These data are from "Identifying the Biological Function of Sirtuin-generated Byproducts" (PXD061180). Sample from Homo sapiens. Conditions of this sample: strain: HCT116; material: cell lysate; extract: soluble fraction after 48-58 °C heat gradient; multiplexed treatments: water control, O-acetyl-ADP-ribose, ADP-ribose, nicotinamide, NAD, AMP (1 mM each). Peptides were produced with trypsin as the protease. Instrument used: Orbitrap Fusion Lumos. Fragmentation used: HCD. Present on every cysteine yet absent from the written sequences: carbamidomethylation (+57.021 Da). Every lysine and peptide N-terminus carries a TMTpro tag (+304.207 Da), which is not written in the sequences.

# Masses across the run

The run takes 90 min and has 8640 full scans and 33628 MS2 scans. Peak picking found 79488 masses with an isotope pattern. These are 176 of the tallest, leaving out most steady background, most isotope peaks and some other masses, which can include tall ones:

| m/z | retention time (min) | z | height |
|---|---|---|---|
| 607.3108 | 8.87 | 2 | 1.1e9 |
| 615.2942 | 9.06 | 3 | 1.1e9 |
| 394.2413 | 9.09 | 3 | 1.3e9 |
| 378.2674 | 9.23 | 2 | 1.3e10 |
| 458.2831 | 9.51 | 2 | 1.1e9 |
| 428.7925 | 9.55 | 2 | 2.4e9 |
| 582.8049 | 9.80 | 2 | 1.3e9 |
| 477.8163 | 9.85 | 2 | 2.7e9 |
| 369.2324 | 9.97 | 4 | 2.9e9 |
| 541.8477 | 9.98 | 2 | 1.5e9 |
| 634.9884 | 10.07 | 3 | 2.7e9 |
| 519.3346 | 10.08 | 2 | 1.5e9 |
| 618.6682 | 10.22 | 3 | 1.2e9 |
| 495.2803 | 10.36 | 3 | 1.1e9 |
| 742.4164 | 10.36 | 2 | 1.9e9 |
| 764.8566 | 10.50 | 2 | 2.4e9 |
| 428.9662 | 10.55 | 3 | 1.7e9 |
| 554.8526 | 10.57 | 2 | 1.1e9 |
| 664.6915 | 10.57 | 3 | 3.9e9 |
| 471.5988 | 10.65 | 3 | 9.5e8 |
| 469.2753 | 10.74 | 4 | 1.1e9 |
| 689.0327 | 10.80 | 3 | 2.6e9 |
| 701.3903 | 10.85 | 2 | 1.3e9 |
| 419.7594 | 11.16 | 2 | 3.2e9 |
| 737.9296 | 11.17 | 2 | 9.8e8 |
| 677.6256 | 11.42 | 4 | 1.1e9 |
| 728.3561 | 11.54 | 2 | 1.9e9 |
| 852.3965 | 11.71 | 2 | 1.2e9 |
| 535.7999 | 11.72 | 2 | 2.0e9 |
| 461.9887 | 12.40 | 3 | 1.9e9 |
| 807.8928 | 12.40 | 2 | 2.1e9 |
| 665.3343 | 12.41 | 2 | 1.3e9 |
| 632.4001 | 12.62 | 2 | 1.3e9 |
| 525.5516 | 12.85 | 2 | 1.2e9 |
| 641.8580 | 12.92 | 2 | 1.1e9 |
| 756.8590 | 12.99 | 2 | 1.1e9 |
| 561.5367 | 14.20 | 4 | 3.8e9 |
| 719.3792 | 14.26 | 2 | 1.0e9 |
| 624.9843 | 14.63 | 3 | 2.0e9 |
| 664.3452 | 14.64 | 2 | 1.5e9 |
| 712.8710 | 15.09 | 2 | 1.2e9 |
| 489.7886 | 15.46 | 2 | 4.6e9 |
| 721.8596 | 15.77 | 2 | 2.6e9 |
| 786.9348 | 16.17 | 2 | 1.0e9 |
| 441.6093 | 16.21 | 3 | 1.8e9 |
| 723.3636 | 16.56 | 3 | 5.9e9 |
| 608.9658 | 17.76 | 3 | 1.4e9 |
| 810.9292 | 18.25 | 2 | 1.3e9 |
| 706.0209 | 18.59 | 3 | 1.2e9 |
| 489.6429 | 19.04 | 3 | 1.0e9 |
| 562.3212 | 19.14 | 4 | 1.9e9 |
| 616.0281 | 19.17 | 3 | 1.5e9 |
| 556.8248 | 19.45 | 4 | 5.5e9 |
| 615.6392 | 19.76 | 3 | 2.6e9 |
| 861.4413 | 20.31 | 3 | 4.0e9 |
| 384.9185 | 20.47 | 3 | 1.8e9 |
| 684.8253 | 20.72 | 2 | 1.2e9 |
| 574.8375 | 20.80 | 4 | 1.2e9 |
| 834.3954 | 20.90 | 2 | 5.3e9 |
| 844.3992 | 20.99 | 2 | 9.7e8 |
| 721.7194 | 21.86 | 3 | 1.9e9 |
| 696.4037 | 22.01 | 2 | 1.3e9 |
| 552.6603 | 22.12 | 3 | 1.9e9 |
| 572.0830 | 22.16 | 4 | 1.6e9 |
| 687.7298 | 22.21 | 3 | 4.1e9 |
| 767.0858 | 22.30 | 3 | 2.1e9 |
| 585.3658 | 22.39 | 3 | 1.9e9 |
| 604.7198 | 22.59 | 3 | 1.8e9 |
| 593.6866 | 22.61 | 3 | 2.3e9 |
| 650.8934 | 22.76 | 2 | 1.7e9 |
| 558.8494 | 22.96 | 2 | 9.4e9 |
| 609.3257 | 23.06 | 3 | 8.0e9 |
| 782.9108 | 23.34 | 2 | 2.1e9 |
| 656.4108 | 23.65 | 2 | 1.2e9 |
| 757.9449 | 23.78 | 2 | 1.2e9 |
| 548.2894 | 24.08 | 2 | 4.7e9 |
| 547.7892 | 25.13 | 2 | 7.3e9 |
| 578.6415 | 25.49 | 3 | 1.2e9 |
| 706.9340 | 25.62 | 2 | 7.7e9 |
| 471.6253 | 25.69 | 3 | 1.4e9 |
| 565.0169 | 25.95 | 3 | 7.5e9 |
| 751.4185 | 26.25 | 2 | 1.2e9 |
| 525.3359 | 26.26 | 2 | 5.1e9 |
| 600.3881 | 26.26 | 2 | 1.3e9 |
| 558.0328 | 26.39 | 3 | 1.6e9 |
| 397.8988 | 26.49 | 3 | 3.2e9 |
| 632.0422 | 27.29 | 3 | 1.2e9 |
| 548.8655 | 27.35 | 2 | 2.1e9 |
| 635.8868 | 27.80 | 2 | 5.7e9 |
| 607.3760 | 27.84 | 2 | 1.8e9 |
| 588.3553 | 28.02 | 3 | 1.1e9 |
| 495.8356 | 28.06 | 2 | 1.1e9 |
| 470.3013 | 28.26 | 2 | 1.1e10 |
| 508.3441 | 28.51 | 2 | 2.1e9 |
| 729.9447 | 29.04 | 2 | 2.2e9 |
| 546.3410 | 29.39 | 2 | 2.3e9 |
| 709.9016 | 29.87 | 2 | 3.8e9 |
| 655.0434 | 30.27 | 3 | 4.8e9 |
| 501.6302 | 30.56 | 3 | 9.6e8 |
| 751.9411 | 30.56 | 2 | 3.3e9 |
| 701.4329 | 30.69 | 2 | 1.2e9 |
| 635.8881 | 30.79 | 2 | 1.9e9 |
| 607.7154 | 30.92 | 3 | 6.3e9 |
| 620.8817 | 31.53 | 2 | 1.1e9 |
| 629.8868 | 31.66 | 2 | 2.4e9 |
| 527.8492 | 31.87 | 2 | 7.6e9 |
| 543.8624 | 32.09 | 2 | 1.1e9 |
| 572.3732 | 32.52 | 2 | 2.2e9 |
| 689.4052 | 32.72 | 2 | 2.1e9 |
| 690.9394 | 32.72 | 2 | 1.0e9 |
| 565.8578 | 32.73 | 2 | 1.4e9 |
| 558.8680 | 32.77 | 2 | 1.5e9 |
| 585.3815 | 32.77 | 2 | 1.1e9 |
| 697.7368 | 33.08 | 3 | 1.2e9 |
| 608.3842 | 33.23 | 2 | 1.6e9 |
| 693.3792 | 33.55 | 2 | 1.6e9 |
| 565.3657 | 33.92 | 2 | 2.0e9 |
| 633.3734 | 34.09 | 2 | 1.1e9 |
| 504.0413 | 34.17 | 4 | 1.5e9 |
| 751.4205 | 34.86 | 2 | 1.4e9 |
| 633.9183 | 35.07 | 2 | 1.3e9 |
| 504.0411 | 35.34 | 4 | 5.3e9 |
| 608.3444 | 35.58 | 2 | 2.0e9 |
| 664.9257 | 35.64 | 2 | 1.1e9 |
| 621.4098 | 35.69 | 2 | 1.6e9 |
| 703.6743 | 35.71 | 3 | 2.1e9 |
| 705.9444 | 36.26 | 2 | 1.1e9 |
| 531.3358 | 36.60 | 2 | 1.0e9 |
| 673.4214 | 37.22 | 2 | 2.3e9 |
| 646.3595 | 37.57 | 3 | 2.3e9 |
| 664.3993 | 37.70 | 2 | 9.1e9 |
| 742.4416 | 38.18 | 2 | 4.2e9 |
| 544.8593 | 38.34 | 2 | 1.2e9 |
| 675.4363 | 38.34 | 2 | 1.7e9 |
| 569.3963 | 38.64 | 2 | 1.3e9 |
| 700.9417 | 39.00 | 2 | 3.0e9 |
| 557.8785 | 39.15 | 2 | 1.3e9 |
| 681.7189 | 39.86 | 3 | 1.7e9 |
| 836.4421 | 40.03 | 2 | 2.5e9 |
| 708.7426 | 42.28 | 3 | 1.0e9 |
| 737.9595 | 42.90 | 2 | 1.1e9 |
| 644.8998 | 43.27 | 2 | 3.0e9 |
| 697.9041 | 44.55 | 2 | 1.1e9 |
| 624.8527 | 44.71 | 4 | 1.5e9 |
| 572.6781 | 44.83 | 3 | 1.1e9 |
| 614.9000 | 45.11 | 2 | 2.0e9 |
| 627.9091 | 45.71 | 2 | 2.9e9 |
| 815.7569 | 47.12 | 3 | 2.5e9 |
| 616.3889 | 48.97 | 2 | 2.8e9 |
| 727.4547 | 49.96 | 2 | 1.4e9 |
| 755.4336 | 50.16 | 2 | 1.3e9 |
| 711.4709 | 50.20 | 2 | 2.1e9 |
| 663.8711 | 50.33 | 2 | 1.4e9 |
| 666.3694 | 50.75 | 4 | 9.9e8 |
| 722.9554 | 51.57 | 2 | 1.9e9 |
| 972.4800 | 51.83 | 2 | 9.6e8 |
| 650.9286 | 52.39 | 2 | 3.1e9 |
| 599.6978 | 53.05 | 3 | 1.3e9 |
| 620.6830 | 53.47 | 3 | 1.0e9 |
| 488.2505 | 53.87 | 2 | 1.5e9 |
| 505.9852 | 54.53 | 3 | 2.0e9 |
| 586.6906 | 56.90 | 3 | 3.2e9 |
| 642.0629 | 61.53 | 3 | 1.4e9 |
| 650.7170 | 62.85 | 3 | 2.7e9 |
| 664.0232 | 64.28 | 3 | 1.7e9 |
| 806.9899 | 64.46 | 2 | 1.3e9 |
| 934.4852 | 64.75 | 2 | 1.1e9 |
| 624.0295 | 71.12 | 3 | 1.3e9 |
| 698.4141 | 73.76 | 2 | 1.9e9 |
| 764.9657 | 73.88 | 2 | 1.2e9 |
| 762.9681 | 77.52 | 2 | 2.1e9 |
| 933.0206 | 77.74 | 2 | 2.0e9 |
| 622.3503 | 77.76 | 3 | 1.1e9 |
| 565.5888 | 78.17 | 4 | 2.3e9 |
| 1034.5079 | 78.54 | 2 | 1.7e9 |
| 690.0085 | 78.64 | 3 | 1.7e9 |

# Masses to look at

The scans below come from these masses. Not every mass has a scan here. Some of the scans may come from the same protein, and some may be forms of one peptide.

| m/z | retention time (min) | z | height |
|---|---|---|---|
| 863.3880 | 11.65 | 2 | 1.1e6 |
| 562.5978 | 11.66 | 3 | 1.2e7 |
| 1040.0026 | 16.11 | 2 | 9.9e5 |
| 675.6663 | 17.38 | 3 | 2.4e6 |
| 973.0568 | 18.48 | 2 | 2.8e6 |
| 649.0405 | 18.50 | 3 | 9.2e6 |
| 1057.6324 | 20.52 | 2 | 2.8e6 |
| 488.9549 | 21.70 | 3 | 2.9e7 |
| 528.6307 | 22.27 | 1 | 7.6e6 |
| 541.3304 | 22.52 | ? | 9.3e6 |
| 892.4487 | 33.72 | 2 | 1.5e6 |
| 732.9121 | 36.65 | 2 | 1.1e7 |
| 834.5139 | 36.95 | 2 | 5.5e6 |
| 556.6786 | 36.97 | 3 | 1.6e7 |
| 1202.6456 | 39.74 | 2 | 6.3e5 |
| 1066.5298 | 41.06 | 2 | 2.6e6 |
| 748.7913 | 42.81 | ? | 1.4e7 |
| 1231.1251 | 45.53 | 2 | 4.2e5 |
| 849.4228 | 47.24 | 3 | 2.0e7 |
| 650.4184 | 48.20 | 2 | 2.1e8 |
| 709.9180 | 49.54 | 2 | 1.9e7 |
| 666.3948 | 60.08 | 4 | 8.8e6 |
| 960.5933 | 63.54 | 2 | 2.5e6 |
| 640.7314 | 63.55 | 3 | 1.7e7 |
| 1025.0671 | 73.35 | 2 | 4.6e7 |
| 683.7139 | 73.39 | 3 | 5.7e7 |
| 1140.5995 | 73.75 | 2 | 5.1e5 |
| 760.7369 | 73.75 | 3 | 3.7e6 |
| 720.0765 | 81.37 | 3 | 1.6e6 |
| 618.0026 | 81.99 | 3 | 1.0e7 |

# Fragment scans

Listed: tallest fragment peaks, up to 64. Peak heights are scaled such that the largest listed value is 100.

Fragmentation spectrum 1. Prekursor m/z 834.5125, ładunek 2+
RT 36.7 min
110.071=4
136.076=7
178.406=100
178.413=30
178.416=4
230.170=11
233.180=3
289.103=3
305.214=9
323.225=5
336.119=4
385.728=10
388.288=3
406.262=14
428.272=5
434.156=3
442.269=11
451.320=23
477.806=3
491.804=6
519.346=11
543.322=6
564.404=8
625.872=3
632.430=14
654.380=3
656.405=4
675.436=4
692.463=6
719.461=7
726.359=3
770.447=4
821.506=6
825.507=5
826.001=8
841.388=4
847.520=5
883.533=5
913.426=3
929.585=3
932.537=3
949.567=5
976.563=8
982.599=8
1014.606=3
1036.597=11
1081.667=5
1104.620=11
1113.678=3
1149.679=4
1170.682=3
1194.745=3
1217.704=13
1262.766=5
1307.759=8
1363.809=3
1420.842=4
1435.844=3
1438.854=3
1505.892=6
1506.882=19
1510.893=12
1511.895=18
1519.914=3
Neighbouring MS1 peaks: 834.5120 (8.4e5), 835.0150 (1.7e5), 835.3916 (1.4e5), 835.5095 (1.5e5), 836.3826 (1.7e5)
Matched peaks:
451.320  y1
564.404  y2
692.463  y3
821.506  y4
949.567  y5
1036.597  y6
1149.679  y7
1262.766  y8
406.262  b1
519.346  b2
632.430  b3
719.461  b4
847.520  b5
976.563  b6
1104.620  b7
1217.704  b8
675.436  y3-NH3
932.537  y5-NH3
825.507  parent-H2O²⁺
826.001  parent-NH3²⁺
442.269  int(LLSQ)
305.214  cleaved tag
First choice: TLLSQEQIK (0.99)
From: Eukaryotic translation initiation factor 3 subunit B (EIF3B, P55884)

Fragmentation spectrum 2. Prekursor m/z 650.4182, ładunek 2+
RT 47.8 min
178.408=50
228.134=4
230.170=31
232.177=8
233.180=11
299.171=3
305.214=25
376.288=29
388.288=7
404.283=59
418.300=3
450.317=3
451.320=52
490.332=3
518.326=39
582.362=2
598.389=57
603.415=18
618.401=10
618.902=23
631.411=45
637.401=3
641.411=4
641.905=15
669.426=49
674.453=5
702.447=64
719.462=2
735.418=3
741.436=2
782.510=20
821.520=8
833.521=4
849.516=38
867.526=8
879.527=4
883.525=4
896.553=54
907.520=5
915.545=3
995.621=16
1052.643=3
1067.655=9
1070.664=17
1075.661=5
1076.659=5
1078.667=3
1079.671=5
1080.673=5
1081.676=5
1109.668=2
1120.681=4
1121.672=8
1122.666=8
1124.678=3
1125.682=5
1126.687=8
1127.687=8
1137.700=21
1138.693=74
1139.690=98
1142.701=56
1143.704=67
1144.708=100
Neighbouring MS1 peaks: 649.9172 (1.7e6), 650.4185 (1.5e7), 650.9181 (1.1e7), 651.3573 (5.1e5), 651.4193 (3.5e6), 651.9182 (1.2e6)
Matched peaks:
451.320  y1
598.389  y2
669.426  y3
896.553  y6
404.283  b1
631.411  b4
702.447  b5
849.516  b6
879.527  y6-NH3
376.288  a1
603.415  a4
674.453  a5
821.520  a6
641.411  parent-H2O²⁺
641.905  parent-NH3²⁺
228.134  int(AGV)
299.171  int(AGVA)
305.214  cleaved tag
First choice: VAGVAFK (0.80)
From: T-complex protein 1 subunit eta (CCT7, Q99832), if the peptide is right

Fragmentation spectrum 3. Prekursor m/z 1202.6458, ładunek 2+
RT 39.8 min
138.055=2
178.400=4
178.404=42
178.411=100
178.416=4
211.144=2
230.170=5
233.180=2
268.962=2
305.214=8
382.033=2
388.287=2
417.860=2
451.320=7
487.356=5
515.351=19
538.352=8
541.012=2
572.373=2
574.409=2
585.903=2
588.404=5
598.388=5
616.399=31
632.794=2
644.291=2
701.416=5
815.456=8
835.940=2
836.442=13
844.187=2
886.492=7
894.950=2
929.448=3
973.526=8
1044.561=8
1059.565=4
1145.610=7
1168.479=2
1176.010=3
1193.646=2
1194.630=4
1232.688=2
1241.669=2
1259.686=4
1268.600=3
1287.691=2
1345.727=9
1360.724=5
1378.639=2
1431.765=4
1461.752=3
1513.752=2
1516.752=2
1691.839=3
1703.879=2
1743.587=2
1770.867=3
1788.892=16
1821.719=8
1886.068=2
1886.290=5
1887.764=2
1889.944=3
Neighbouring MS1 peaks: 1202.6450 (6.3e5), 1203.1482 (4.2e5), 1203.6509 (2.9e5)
Matched peaks:
451.320  y1
538.352  y2
701.416  y3
815.456  y4
886.492  y5
973.526  y6
1044.561  y7
1145.610  y8
1345.727  y10
1691.839  y14
1788.892  y15
894.950  y15²⁺
1889.944  y16
515.351  b2
616.399  b3
1059.565  b8
1259.686  b10
1360.724  b11
1431.765  b12
1703.879  b15
1770.867  y15-H2O
598.388  b3-H2O
1241.669  b10-H2O
487.356  a2
588.404  a3
1193.646  parent-H2O²⁺
305.214  cleaved tag
First choice: PLTPGSSDSLTASANYSK (0.99)
From: Triple functional domain protein (TRIO, O75962)

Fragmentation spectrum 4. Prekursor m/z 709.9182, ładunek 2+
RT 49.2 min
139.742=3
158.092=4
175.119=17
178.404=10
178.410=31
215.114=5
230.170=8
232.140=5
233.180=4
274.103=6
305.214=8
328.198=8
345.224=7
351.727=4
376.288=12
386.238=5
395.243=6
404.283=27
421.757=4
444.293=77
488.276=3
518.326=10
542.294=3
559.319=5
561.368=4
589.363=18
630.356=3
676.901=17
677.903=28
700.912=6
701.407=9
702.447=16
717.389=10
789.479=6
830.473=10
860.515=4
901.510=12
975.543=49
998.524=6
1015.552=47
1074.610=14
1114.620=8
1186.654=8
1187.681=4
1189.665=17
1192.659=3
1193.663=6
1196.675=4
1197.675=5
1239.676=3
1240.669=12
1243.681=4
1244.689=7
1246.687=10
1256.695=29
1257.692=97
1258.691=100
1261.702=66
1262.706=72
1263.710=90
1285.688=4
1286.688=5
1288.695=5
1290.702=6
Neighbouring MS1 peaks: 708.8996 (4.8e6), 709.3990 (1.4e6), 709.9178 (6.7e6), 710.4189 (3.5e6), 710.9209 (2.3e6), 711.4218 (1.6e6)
Matched peaks:
175.119  y1
232.140  y2
345.224  y3
444.293  y4
559.319  y5
630.356  y6
717.389  y7
830.473  y8
901.510  y9
1015.552  y10
404.283  b1
518.326  b2
589.363  b3
702.447  b4
789.479  b5
860.515  b6
975.543  b7
1074.610  b8
158.092  y1-NH3
215.114  y2-NH3
328.198  y3-NH3
542.294  y5-NH3
998.524  y10-NH3
376.288  a1
561.368  a3
700.912  parent-H2O²⁺
701.407  parent-NH3²⁺
274.103  int(SAD)
305.214  cleaved tag
First choice: VNALSADVLGR (0.99)
From: T-complex protein 1 subunit eta (CCT7, Q99832)

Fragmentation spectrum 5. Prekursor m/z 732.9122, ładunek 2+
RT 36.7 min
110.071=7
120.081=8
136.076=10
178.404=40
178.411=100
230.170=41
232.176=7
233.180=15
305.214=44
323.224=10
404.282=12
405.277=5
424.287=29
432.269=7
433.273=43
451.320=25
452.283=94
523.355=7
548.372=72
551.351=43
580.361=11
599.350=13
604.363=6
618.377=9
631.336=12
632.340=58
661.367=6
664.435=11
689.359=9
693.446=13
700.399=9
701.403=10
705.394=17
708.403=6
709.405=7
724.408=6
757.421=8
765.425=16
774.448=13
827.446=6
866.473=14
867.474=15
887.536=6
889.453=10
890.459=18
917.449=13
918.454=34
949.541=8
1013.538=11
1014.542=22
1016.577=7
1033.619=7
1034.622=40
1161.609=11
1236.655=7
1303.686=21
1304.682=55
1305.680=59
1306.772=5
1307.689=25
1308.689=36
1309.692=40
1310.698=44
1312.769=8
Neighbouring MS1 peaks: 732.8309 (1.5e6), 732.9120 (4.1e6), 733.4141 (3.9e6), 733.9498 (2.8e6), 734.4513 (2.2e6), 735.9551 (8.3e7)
Matched peaks:
451.320  y1
548.372  y2
708.403  y3
765.425  y4
866.473  y5
1013.538  y6
452.283  b1
599.350  b2
700.399  b3
757.421  b4
917.449  b5
424.287  a1
889.453  a5
120.081  Imm-F
305.214  cleaved tag
867.474  y5 iso1
First choice: FFTGCPK (0.99)
From: T-complex protein 1 subunit eta (CCT7, Q99832)

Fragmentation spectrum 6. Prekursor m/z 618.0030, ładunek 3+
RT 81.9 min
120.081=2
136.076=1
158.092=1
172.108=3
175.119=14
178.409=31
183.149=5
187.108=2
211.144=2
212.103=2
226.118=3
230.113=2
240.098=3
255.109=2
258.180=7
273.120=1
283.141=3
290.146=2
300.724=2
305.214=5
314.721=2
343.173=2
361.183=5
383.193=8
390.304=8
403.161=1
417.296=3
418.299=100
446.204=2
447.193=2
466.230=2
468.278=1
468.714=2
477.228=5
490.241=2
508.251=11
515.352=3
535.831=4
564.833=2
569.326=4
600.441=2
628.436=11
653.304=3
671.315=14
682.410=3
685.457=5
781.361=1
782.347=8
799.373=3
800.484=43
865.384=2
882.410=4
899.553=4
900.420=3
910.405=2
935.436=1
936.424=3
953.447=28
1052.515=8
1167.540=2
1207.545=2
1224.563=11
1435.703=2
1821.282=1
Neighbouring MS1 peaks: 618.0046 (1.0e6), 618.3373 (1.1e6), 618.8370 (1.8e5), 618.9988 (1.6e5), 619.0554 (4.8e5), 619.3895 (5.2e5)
Matched peaks: no assignments
First choice: no peptide assigned

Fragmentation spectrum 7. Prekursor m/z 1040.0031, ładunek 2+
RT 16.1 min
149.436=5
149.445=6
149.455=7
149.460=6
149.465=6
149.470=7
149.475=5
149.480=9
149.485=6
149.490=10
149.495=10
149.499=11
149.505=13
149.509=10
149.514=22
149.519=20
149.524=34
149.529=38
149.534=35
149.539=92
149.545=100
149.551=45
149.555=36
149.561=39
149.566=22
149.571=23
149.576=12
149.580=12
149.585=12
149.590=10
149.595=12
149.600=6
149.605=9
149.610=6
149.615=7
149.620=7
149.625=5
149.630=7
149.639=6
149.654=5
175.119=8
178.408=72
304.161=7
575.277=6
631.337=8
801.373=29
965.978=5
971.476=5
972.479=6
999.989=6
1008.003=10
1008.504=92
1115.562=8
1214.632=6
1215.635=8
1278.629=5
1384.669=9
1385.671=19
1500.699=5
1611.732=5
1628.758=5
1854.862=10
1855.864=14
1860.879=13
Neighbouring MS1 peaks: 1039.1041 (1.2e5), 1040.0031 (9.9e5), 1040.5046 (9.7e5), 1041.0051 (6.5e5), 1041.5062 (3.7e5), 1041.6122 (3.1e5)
Matched peaks:
175.119  y1
304.161  y2
575.277  y5
801.373  y7
971.476  y9
1384.669  y13
1278.629  b9
631.337  b3-CH4SO
1115.562  b8-CH4SO
1214.632  b9-CH4SO
1008.003  parent-CH4SO²⁺
1215.635  b9-CH4SO iso1
First choice: M(ox)QDAENVAVPEAAEER (0.90)
From: Eukaryotic translation initiation factor 3 subunit B (EIF3B, P55884)

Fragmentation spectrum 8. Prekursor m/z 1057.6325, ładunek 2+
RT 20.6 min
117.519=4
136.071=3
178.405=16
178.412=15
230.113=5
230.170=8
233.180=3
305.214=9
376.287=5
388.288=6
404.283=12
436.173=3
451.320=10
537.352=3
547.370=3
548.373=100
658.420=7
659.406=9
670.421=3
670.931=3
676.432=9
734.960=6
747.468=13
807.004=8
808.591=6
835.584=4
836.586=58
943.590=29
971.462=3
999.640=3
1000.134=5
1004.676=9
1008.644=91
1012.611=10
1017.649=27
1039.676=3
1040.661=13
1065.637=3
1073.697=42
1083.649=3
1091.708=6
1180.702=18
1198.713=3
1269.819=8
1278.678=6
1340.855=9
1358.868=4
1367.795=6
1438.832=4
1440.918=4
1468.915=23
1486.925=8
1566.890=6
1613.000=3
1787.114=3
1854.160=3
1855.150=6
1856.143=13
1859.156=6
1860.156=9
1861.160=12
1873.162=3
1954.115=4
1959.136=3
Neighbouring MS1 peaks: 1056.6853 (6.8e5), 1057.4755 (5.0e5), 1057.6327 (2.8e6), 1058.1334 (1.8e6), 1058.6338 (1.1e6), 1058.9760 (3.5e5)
Matched peaks:
451.320  y1
548.373  y2
676.432  y3
747.468  y4
943.590  y6
1278.678  y9
404.283  b1
836.586  b2
1004.676  b4
1367.795  b7
1438.832  b8
1566.890  b9
658.420  y3-H2O
659.406  y3-NH3
1012.611  y7-H3PO4
1083.649  y8-H3PO4
1180.702  y9-H3PO4
1613.000  y10-H3PO4
807.004  y10-H3PO4²⁺
1073.697  b5-H3PO4
537.352  b5-H3PO4²⁺
1269.819  b7-H3PO4
1340.855  b8-H3PO4
670.931  b8-H3PO4²⁺
1468.915  b9-H3PO4
734.960  b9-H3PO4²⁺
376.287  a1
808.591  a2
1008.644  parent-H3PO4²⁺
305.214  cleaved tag
First choice: VKPAS(ph)PVAQPK (0.99)
From: RNA-binding protein 33 (RBM33, Q96EV2)

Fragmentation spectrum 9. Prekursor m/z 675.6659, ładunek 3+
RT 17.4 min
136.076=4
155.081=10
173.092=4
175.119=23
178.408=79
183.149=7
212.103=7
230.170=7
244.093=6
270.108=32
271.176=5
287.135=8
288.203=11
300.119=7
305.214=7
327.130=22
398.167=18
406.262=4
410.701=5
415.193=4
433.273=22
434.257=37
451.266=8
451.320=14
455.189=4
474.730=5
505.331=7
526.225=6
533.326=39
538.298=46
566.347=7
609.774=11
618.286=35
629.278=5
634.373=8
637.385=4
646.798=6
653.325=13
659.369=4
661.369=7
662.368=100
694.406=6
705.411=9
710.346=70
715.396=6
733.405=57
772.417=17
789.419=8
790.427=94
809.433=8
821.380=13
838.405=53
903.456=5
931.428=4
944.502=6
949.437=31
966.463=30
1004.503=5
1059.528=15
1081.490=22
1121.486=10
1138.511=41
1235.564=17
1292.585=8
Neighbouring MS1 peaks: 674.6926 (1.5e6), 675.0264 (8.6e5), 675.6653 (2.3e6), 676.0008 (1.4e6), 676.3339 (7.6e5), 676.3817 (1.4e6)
Matched peaks:
175.119  y1
288.203  y2
451.266  y3
538.298  y4
653.325  y5
710.346  y6
838.405  y7
966.463  y8
1081.490  y9
1138.511  y10
1235.564  y11
618.286  y11²⁺
1292.585  y12
646.798  y12²⁺
434.257  b1
533.326  b2
662.368  b3
733.405  b4
790.427  b5
944.502  b7
1059.528  b8
271.176  y2-NH3
821.380  y7-NH3
410.701  y7-H2O²⁺
949.437  y8-NH3
474.730  y8-H2O²⁺
1121.486  y10-NH3
609.774  y11-NH3²⁺
715.396  b4-H2O
772.417  b5-H2O
406.262  a1
505.331  a2
634.373  a3
705.411  a4
155.081  int(GP)
212.103  int(GPG)
244.093  int(DQ)
270.108  int(PGD)
327.130  int(GPGD)
398.167  int(PGDQ)
526.225  int(PGDQQ)
136.076  Imm-Y
305.214  cleaved tag
First choice: EVEAGPGDQQGDSYLR (0.99)
From: WD repeat-containing protein 62 (WDR62, O43379)

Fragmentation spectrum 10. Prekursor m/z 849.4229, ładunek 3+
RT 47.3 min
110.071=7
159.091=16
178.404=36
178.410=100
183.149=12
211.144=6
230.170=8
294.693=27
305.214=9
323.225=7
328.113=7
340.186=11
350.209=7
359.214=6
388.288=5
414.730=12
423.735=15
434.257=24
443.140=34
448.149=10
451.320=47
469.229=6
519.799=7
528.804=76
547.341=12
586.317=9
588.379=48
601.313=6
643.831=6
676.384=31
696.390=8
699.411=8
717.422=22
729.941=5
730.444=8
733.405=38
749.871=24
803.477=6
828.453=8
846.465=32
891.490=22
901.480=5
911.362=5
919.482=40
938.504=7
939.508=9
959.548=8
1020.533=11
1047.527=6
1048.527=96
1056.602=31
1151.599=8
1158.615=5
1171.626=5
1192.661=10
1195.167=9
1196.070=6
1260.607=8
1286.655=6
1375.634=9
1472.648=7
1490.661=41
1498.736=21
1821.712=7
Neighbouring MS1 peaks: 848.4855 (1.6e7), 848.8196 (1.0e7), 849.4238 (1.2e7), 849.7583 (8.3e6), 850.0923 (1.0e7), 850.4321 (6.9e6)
Matched peaks:
451.320  y1
588.379  y2
294.693  y2²⁺
717.422  y3
359.214  y3²⁺
846.465  y4
423.735  y4²⁺
959.548  y5
1056.602  y6
528.804  y6²⁺
1171.626  y7
586.317  y7²⁺
1286.655  y8
643.831  y8²⁺
1498.736  y10
749.871  y10²⁺
434.257  b1
547.341  b2
676.384  b3
733.405  b4
919.482  b5
1048.527  b6
1260.607  b8
1375.634  b9
1490.661  b10
699.411  y3-H2O
350.209  y3-H2O²⁺
828.453  y4-H2O
414.730  y4-H2O²⁺
519.799  y6-H2O²⁺
901.480  b5-H2O
1472.648  b10-H2O
891.490  a5
1020.533  a6
183.149  int(PI-CO)
211.144  int(PI)
328.113  int(PDD)
340.186  int(PIE)
443.140  int(PDDD)
469.229  int(PIEE)
110.071  Imm-H
159.091  Imm-W
305.214  cleaved tag
First choice: ELEGWEPDDDPIEEHK (0.99)
From: Baculoviral IAP repeat-containing protein 5 (BIRC5, O15392)

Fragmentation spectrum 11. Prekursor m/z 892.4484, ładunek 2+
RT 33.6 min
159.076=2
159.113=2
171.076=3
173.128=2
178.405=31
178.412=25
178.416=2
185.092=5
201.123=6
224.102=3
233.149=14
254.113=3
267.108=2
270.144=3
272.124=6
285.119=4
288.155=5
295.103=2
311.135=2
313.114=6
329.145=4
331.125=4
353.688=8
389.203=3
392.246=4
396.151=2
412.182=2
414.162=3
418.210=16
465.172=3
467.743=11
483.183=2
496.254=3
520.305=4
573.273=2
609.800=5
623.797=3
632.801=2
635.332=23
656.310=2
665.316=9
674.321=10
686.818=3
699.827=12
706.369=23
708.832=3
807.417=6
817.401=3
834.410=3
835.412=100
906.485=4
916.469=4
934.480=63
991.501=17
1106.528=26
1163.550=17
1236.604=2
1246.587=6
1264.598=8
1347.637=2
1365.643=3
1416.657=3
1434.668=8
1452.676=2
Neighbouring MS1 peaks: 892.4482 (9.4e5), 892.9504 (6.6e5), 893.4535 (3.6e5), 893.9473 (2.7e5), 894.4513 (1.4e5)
Matched peaks:
233.149  y2
392.246  b1
520.305  b2
635.332  b3
706.369  b4
835.412  b5
934.480  b6
991.501  b7
1106.528  b8
1163.550  b9
1264.598  b10
1365.643  b11
1452.676  b12
817.401  b5-H2O
916.469  b6-H2O
1246.587  b10-H2O
1347.637  b11-H2O
1434.668  b12-H2O
807.417  a5
906.485  a6
1236.604  a10
159.076  int(GT)
173.128  int(VT-CO)
201.123  int(VT)
270.144  int(TSV-H2O)
272.124  int(VGD)
288.155  int(TSV)
329.145  int(VGDG)
331.125  int(GDGT)
389.203  int(TTSV)
First choice: SQDAEVGDGTTSVTL (0.99)
From: T-complex protein 1 subunit eta (CCT7, Q99832)

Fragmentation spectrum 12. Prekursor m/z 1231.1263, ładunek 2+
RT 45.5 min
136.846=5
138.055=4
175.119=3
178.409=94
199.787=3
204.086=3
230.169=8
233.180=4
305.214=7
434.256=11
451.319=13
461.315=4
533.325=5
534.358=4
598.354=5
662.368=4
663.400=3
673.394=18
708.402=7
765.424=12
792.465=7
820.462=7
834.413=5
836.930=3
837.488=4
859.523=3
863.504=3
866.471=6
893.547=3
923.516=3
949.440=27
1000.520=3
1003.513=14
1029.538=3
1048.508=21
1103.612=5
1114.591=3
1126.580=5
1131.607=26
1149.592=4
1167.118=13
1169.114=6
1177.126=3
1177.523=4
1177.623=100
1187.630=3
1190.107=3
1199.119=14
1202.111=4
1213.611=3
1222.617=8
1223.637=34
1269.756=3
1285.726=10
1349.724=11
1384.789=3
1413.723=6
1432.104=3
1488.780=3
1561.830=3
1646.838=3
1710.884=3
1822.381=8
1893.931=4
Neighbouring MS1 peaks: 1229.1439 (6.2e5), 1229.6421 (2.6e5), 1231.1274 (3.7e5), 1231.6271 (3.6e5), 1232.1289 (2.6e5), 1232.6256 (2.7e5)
Matched peaks:
451.319  y1
598.354  y2
1187.630  y7
1413.723  y9
434.256  b1
533.325  b2
662.368  b3
834.413  b5
949.440  b6
1048.508  b7
534.358  y2-CH4SO
663.400  y3-CH4SO
923.516  y5-CH4SO
1349.724  y9-CH4SO
1199.119  parent-CH4SO²⁺
305.214  cleaved tag
First choice: EVEGDDVPESIM(ox)LEM(ox)K (0.99)
From: Heterogeneous nuclear ribonucleoprotein U-like protein 2 (HNRNPUL2, Q1KMD3)

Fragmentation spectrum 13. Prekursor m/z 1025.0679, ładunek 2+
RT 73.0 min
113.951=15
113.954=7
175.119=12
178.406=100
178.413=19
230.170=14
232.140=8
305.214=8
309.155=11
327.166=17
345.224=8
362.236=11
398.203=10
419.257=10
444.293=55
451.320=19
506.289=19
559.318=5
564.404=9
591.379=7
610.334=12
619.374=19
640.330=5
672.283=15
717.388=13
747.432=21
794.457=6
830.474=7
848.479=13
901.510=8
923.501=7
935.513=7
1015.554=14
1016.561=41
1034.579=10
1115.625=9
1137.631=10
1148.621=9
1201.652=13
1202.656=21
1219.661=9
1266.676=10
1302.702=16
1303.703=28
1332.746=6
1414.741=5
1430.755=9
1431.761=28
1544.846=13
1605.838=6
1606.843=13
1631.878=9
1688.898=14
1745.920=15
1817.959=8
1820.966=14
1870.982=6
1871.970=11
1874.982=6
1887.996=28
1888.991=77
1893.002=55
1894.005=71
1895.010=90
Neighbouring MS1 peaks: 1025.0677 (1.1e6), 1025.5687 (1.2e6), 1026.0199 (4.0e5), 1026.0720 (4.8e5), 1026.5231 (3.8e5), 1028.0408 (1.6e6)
Against scan 4, the neutral mass is about 630.30 Da heavier. Shared peaks include scan 4's y2, y3, y4, y5, y7, y8, y9 and y10. Shifted by that mass: that scan's b1 to 1034.579 (b8 here), b2 to 1148.621 (b9 here), b3 to 1219.661 (b10 here), b4 to 1332.746 (b11 here), b7 to 1605.838 (b14 here).
Matched peaks:
175.119  y1
232.140  y2
345.224  y3
444.293  y4
559.318  y5
717.388  y7
830.474  y8
901.510  y9
1015.554  y10
1201.652  y12
1302.702  y13
1430.755  y14
362.236  b1
419.257  b2
506.289  b3
619.374  b4
747.432  b5
848.479  b6
935.513  b7
1034.579  b8
1148.621  b9
1219.661  b10
1332.746  b11
1605.838  b14
591.379  a4
1016.561  parent-NH3²⁺
305.214  cleaved tag
First choice: GGSIQTSVNALSADVLGR (0.99)
From: T-complex protein 1 subunit eta (CCT7, Q99832)

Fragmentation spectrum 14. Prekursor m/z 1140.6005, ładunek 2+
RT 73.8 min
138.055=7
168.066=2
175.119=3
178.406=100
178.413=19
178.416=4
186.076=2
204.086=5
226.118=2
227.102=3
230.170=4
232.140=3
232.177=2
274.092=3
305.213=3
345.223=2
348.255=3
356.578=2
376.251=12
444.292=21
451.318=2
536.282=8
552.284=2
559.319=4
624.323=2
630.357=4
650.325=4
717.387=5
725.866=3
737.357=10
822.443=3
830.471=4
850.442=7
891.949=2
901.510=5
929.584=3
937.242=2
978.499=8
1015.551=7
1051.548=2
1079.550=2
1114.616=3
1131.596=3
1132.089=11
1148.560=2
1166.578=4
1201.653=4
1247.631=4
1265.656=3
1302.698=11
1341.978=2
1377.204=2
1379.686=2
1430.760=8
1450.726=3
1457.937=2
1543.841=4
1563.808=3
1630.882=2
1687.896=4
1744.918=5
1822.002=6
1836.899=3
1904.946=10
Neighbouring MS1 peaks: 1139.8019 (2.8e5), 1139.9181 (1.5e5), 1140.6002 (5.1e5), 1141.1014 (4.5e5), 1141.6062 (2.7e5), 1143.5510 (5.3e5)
Compared with scan 13, this peptide measures about 231.07 Da heavier. The peaks in common include that scan's y5, y7, y8, y9, y10, y12, y13 and y14. Moved by the same mass: scan 13's b2 to 650.325 (b4 here), b3 to 737.357 (b5 here), b4 to 850.442 (b6 here), b5 to 978.499 (b7 here), b6 to 1079.550 (b8 here).
Matched peaks:
175.119  y1
232.140  y2
345.223  y3
444.292  y4
559.319  y5
630.357  y6
717.387  y7
830.471  y8
901.510  y9
1015.551  y10
1114.616  y11
1201.653  y12
1302.698  y13
1430.760  y14
1543.841  y15
1630.882  y16
1687.896  y17
1744.918  y18
1904.946  y19
376.251  b1
536.282  b2
650.325  b4
737.357  b5
850.442  b6
978.499  b7
1079.550  b8
1166.578  b9
1265.656  b10
1379.686  b11
1450.726  b12
1563.808  b13
1836.899  b16
1148.560  b9-H2O
1247.631  b10-H2O
348.255  a1
822.443  a6
1051.548  a8
1131.596  parent-H2O²⁺
1132.089  parent-NH3²⁺
305.213  cleaved tag
First choice: ACGGSIQTSVNALSADVLGR (0.99)
From: T-complex protein 1 subunit eta (CCT7, Q99832)

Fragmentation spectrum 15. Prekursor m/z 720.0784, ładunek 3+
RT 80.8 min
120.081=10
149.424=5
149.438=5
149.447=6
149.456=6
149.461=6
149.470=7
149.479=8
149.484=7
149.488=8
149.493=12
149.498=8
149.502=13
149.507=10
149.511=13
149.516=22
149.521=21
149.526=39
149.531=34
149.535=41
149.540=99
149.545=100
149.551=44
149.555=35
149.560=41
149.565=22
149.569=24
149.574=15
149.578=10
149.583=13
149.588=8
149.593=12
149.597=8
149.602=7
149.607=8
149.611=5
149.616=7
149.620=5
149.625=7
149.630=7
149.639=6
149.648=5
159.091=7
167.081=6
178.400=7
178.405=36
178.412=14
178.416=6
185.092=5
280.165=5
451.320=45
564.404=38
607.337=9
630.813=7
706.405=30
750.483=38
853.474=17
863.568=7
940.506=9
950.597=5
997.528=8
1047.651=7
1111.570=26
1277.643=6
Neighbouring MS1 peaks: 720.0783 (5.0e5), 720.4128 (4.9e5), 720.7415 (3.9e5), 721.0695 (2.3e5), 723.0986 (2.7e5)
Matched peaks:
451.320  y1
564.404  y2
750.483  y3
863.568  y4
950.597  y5
1047.651  y6
607.337  b3
706.405  b4
853.474  b5
940.506  b6
997.528  b7
1111.570  b8
1277.643  b10-H2O
120.081  Imm-F
159.091  Imm-W
First choice: SQSVFSGNPSIWLK (0.99)
From: Transmembrane protein 214 (TMEM214, Q6NUQ4)

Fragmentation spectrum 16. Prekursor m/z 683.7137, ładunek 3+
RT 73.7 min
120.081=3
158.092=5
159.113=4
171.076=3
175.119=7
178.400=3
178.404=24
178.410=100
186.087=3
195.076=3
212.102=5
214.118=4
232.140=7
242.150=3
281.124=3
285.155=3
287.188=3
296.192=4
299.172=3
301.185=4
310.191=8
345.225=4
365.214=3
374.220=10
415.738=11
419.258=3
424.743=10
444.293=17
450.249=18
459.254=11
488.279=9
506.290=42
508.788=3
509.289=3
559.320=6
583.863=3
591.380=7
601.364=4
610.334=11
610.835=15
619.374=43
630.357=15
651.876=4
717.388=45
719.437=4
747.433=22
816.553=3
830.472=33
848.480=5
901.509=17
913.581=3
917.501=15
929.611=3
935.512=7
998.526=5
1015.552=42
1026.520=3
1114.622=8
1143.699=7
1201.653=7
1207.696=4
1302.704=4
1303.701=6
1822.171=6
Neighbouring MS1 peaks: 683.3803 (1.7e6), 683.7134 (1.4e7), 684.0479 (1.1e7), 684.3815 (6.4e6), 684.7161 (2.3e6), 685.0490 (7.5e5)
Same neutral mass as scan 13, at another charge. The peaks in common include that scan's y4, y5, y7, y8, y9, y10, y12 and y13.
Matched peaks:
175.119  y1
232.140  y2
345.225  y3
444.293  y4
559.320  y5
630.357  y6
717.388  y7
830.472  y8
415.738  y8²⁺
901.509  y9
1015.552  y10
1114.622  y11
1201.653  y12
1302.704  y13
419.258  b2
506.290  b3
619.374  b4
747.433  b5
848.480  b6
935.512  b7
158.092  y1-NH3
998.526  y10-NH3
488.279  b3-H2O
601.364  b4-H2O
917.501  b7-H2O
591.380  a4
719.437  a5
186.087  int(NA)
214.118  int(VN)
242.150  int(IQ)
285.155  int(VNA)
299.172  int(NAL)
First choice: GGSIQTSVNALSADVLGR (0.99)
From: T-complex protein 1 subunit eta (CCT7, Q99832)

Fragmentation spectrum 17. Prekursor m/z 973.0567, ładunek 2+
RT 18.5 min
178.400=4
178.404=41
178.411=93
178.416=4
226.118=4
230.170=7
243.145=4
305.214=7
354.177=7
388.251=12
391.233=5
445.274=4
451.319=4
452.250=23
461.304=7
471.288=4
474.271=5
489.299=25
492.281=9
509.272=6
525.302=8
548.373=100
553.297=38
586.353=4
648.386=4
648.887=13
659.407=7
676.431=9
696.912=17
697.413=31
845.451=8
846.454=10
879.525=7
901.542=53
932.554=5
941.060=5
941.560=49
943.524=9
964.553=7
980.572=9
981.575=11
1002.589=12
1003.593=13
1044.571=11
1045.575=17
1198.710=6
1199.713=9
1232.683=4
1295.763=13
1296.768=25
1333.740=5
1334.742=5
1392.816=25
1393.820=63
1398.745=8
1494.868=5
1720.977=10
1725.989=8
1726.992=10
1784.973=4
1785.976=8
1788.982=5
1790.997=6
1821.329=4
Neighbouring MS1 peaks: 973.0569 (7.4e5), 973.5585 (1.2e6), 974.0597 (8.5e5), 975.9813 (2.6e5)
Matched peaks:
451.319  y1
548.373  y2
676.431  y3
901.542  y5
1002.589  y6
1198.710  y8
1295.763  y9
648.386  y9²⁺
1392.816  y10
696.912  y10²⁺
452.250  b1
553.297  b2
943.524  b6
1044.571  b7
659.407  y3-NH3
489.299  b2-CH4SO
586.353  b3-CH4SO
879.525  b6-CH4SO
980.572  b7-CH4SO
1333.740  b10-CH4SO
525.302  a2
941.060  parent-CH4SO²⁺
354.177  int(PQQ)
391.233  int(PPPV)
492.281  int(PPPVT)
305.214  cleaved tag
1003.593  y6 iso1
1334.742  b10-CH4SO iso1
First choice: M(ox)TPPPVTPQQPK (0.99)
From: RNA-binding protein 33 (RBM33, Q96EV2)

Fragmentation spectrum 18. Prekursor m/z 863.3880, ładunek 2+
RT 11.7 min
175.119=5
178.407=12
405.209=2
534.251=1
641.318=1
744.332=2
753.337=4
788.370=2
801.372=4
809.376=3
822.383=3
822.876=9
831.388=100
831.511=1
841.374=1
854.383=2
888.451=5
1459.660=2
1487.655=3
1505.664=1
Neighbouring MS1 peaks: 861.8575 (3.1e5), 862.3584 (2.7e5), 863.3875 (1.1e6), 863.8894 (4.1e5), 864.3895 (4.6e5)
Matched peaks:
175.119  y1
405.209  y3
534.251  y4
641.318  b4
1487.655  b11-CH4SO
831.388  parent-CH4SO²⁺
854.383  parent-H2O²⁺
First choice: GGAEQFM(ox)EETER plus a sodium ion in place of a proton (+21.982 Da), site not determined (0.40)
From: T-complex protein 1 subunit eta (CCT7, Q99832), if the peptide is right

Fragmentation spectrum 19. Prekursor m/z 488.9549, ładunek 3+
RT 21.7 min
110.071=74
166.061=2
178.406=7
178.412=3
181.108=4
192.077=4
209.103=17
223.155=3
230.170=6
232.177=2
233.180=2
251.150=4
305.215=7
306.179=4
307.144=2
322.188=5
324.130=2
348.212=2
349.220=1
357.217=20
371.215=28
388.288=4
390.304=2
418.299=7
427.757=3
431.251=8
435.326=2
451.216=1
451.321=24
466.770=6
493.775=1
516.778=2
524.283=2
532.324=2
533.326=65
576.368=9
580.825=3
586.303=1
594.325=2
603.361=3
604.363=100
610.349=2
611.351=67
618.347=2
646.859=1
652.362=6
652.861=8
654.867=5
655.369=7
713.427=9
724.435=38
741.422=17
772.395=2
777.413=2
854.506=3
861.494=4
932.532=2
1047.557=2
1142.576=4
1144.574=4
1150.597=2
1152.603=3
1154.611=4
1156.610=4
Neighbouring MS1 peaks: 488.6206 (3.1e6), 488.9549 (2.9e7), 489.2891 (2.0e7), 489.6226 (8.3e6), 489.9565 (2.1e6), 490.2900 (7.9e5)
Matched peaks:
451.321  y1
611.351  y2
306.179  y2²⁺
724.435  y3
861.494  y4
431.251  y4²⁺
932.532  y5
466.770  y5²⁺
1047.557  y6
524.283  y6²⁺
418.299  b1
533.326  b2
604.363  b3
741.422  b4
371.215  b4²⁺
854.506  b5
427.757  b5²⁺
594.325  y2-NH3
390.304  a1
576.368  a3
713.427  a4
181.108  int(AH-CO)
209.103  int(AH)
223.155  int(HL-CO)
251.150  int(HL)
322.188  int(AHL)
324.130  int(DAH)
110.071  Imm-H
305.215  cleaved tag
First choice: LDAHLCK (0.99)
From: Transcription factor IIIA (GTF3A, Q92664)

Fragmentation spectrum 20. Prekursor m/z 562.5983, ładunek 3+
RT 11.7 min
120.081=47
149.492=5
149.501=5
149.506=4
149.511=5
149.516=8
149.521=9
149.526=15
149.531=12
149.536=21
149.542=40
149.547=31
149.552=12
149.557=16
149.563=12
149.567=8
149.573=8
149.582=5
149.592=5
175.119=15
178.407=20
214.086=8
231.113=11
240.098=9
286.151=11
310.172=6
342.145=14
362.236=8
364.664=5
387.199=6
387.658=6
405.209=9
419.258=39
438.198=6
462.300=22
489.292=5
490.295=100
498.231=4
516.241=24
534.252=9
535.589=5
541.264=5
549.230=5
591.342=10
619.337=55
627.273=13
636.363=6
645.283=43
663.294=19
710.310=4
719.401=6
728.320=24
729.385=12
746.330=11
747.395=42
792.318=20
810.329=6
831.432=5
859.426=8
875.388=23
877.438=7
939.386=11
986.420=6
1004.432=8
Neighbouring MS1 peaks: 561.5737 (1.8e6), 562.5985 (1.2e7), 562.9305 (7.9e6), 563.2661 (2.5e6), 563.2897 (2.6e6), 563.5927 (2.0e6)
Matched peaks: no assignments
First choice: none found

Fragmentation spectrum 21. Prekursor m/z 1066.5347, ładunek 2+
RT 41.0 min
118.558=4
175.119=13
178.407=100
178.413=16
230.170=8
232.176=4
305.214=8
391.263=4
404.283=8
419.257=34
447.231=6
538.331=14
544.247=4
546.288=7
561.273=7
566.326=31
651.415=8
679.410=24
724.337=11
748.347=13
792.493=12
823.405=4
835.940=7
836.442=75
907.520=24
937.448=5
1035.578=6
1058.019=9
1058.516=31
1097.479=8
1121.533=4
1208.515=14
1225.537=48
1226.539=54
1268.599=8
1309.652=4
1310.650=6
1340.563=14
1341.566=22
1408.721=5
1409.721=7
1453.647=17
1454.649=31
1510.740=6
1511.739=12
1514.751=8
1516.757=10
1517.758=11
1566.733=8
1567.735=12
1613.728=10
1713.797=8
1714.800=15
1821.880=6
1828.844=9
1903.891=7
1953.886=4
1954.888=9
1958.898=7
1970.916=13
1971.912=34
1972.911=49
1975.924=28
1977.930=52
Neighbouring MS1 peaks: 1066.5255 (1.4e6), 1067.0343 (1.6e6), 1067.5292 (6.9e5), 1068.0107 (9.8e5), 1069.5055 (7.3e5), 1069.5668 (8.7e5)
Matched peaks:
175.119  y1
447.231  y4
561.273  y5
724.337  y6
823.405  y7
937.448  y8
1097.479  y9
1225.537  y10
1340.563  y11
1453.647  y12
1566.733  y13
1713.797  y14
419.257  b1
566.326  b2
679.410  b3
792.493  b4
907.520  b5
1035.578  b6
1309.652  b8
1408.721  b9
544.247  y5-NH3
1208.515  y10-NH3
391.263  a1
538.331  a2
651.415  a3
1058.019  parent-NH3²⁺
305.214  cleaved tag
1226.539  y10 iso1
1310.650  b8 iso1
1341.566  y11 iso1
1409.721  b9 iso1
1567.735  y13 iso1
1714.800  y14 iso1
First choice: NFILDQCNVYNSGQR (0.99)
From: Heterogeneous nuclear ribonucleoprotein U-like protein 2 (HNRNPUL2, Q1KMD3)

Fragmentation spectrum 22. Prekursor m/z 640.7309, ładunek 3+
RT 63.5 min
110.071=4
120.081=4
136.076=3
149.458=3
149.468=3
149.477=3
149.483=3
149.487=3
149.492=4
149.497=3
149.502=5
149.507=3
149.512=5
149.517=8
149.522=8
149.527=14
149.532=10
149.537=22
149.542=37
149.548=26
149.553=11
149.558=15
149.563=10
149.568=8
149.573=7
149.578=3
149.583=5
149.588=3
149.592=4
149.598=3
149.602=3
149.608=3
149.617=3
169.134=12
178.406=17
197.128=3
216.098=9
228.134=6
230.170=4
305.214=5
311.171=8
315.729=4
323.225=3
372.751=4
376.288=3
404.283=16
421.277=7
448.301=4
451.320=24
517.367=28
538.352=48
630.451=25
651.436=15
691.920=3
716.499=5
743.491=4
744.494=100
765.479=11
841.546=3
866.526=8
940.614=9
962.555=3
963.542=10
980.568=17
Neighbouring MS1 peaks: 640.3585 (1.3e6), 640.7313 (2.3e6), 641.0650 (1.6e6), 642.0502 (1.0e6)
Matched peaks:
451.320  y1
538.352  y2
651.436  y3
765.479  y4
866.526  y5
980.568  y6
404.283  b1
517.367  b2
630.451  b3
744.494  b4
841.546  b5
940.614  b6
962.555  y6-H2O
963.542  y6-NH3
376.288  a1
716.499  a4
169.134  int(PV-CO)
197.128  int(PV)
216.098  int(NT)
228.134  int(LN)
311.171  int(NPV)
305.214  cleaved tag
First choice: VILNPVNTNLSK (0.99)
From: Kinesin-like protein KIF13B (KIF13B, Q9NQT8)

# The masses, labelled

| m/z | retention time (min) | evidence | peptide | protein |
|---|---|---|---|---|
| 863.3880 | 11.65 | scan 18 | GGAEQFM(ox)EETER plus a sodium ion in place of a proton (+21.982 Da), site not determined (only a guess) | CCT7, if the peptide is right |
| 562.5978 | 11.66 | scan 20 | unknown | - |
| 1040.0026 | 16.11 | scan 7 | M(ox)QDAENVAVPEAAEER | EIF3B |
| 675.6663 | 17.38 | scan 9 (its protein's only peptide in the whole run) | EVEAGPGDQQGDSYLR | WDR62 (rests on one peptide) |
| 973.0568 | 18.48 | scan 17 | M(ox)TPPPVTPQQPK | RBM33 |
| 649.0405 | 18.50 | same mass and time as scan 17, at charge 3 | M(ox)TPPPVTPQQPK | RBM33 |
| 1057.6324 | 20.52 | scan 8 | VKPAS(ph)PVAQPK | RBM33 |
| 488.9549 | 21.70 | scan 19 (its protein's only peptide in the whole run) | LDAHLCK | GTF3A (rests on one peptide) |
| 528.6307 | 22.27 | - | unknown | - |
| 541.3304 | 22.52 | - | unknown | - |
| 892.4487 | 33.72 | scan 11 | SQDAEVGDGTTSVTL | CCT7 |
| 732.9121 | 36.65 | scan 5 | FFTGCPK | CCT7 |
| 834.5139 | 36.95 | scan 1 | TLLSQEQIK | EIF3B |
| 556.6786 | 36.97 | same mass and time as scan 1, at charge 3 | TLLSQEQIK | EIF3B |
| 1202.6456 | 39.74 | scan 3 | PLTPGSSDSLTASANYSK | TRIO |
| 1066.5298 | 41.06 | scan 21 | NFILDQCNVYNSGQR | HNRNPUL2 |
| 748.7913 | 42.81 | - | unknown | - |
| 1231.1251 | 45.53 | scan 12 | EVEGDDVPESIM(ox)LEM(ox)K | HNRNPUL2 |
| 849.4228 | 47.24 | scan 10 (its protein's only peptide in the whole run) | ELEGWEPDDDPIEEHK | BIRC5 (rests on one peptide) |
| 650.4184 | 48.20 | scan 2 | VAGVAFK (uncertain) | CCT7, if the peptide is right |
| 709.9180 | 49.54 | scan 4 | VNALSADVLGR | CCT7 |
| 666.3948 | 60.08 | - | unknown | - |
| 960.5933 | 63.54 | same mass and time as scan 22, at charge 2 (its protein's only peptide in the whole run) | VILNPVNTNLSK | KIF13B (rests on one peptide) |
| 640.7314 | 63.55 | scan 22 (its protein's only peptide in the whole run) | VILNPVNTNLSK | KIF13B (rests on one peptide) |
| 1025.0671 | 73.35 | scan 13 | GGSIQTSVNALSADVLGR | CCT7 |
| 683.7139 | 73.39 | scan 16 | GGSIQTSVNALSADVLGR | CCT7 |
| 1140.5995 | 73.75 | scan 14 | ACGGSIQTSVNALSADVLGR | CCT7 |
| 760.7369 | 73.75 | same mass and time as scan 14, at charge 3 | ACGGSIQTSVNALSADVLGR | CCT7 |
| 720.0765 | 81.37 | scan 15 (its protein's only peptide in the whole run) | SQSVFSGNPSIWLK | TMEM214 (rests on one peptide) |
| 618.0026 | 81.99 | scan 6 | unknown | - |

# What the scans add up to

- Scans 1 and 7: 2 peptides of Eukaryotic translation initiation factor 3 subunit B (EIF3B, P55884). These scans cover residues 1-16 and 710-718 of its 814 residues.
- Scans 4, 5, 11, 13, 14 and 16: 5 peptides of T-complex protein 1 subunit eta (CCT7, Q99832). These scans cover residues 85-99, 325-344 and 360-366 of its 543 residues. Scans 2 and 18 may belong here too.
- Scans 8 and 17: 2 peptides of RNA-binding protein 33 (RBM33, Q96EV2). These scans cover residues 372-383 and 761-771 of its 1170 residues.
- Scans 12 and 21: 2 peptides of Heterogeneous nuclear ribonucleoprotein U-like protein 2 (HNRNPUL2, Q1KMD3). These scans cover residues 532-546 and 578-593 of its 747 residues.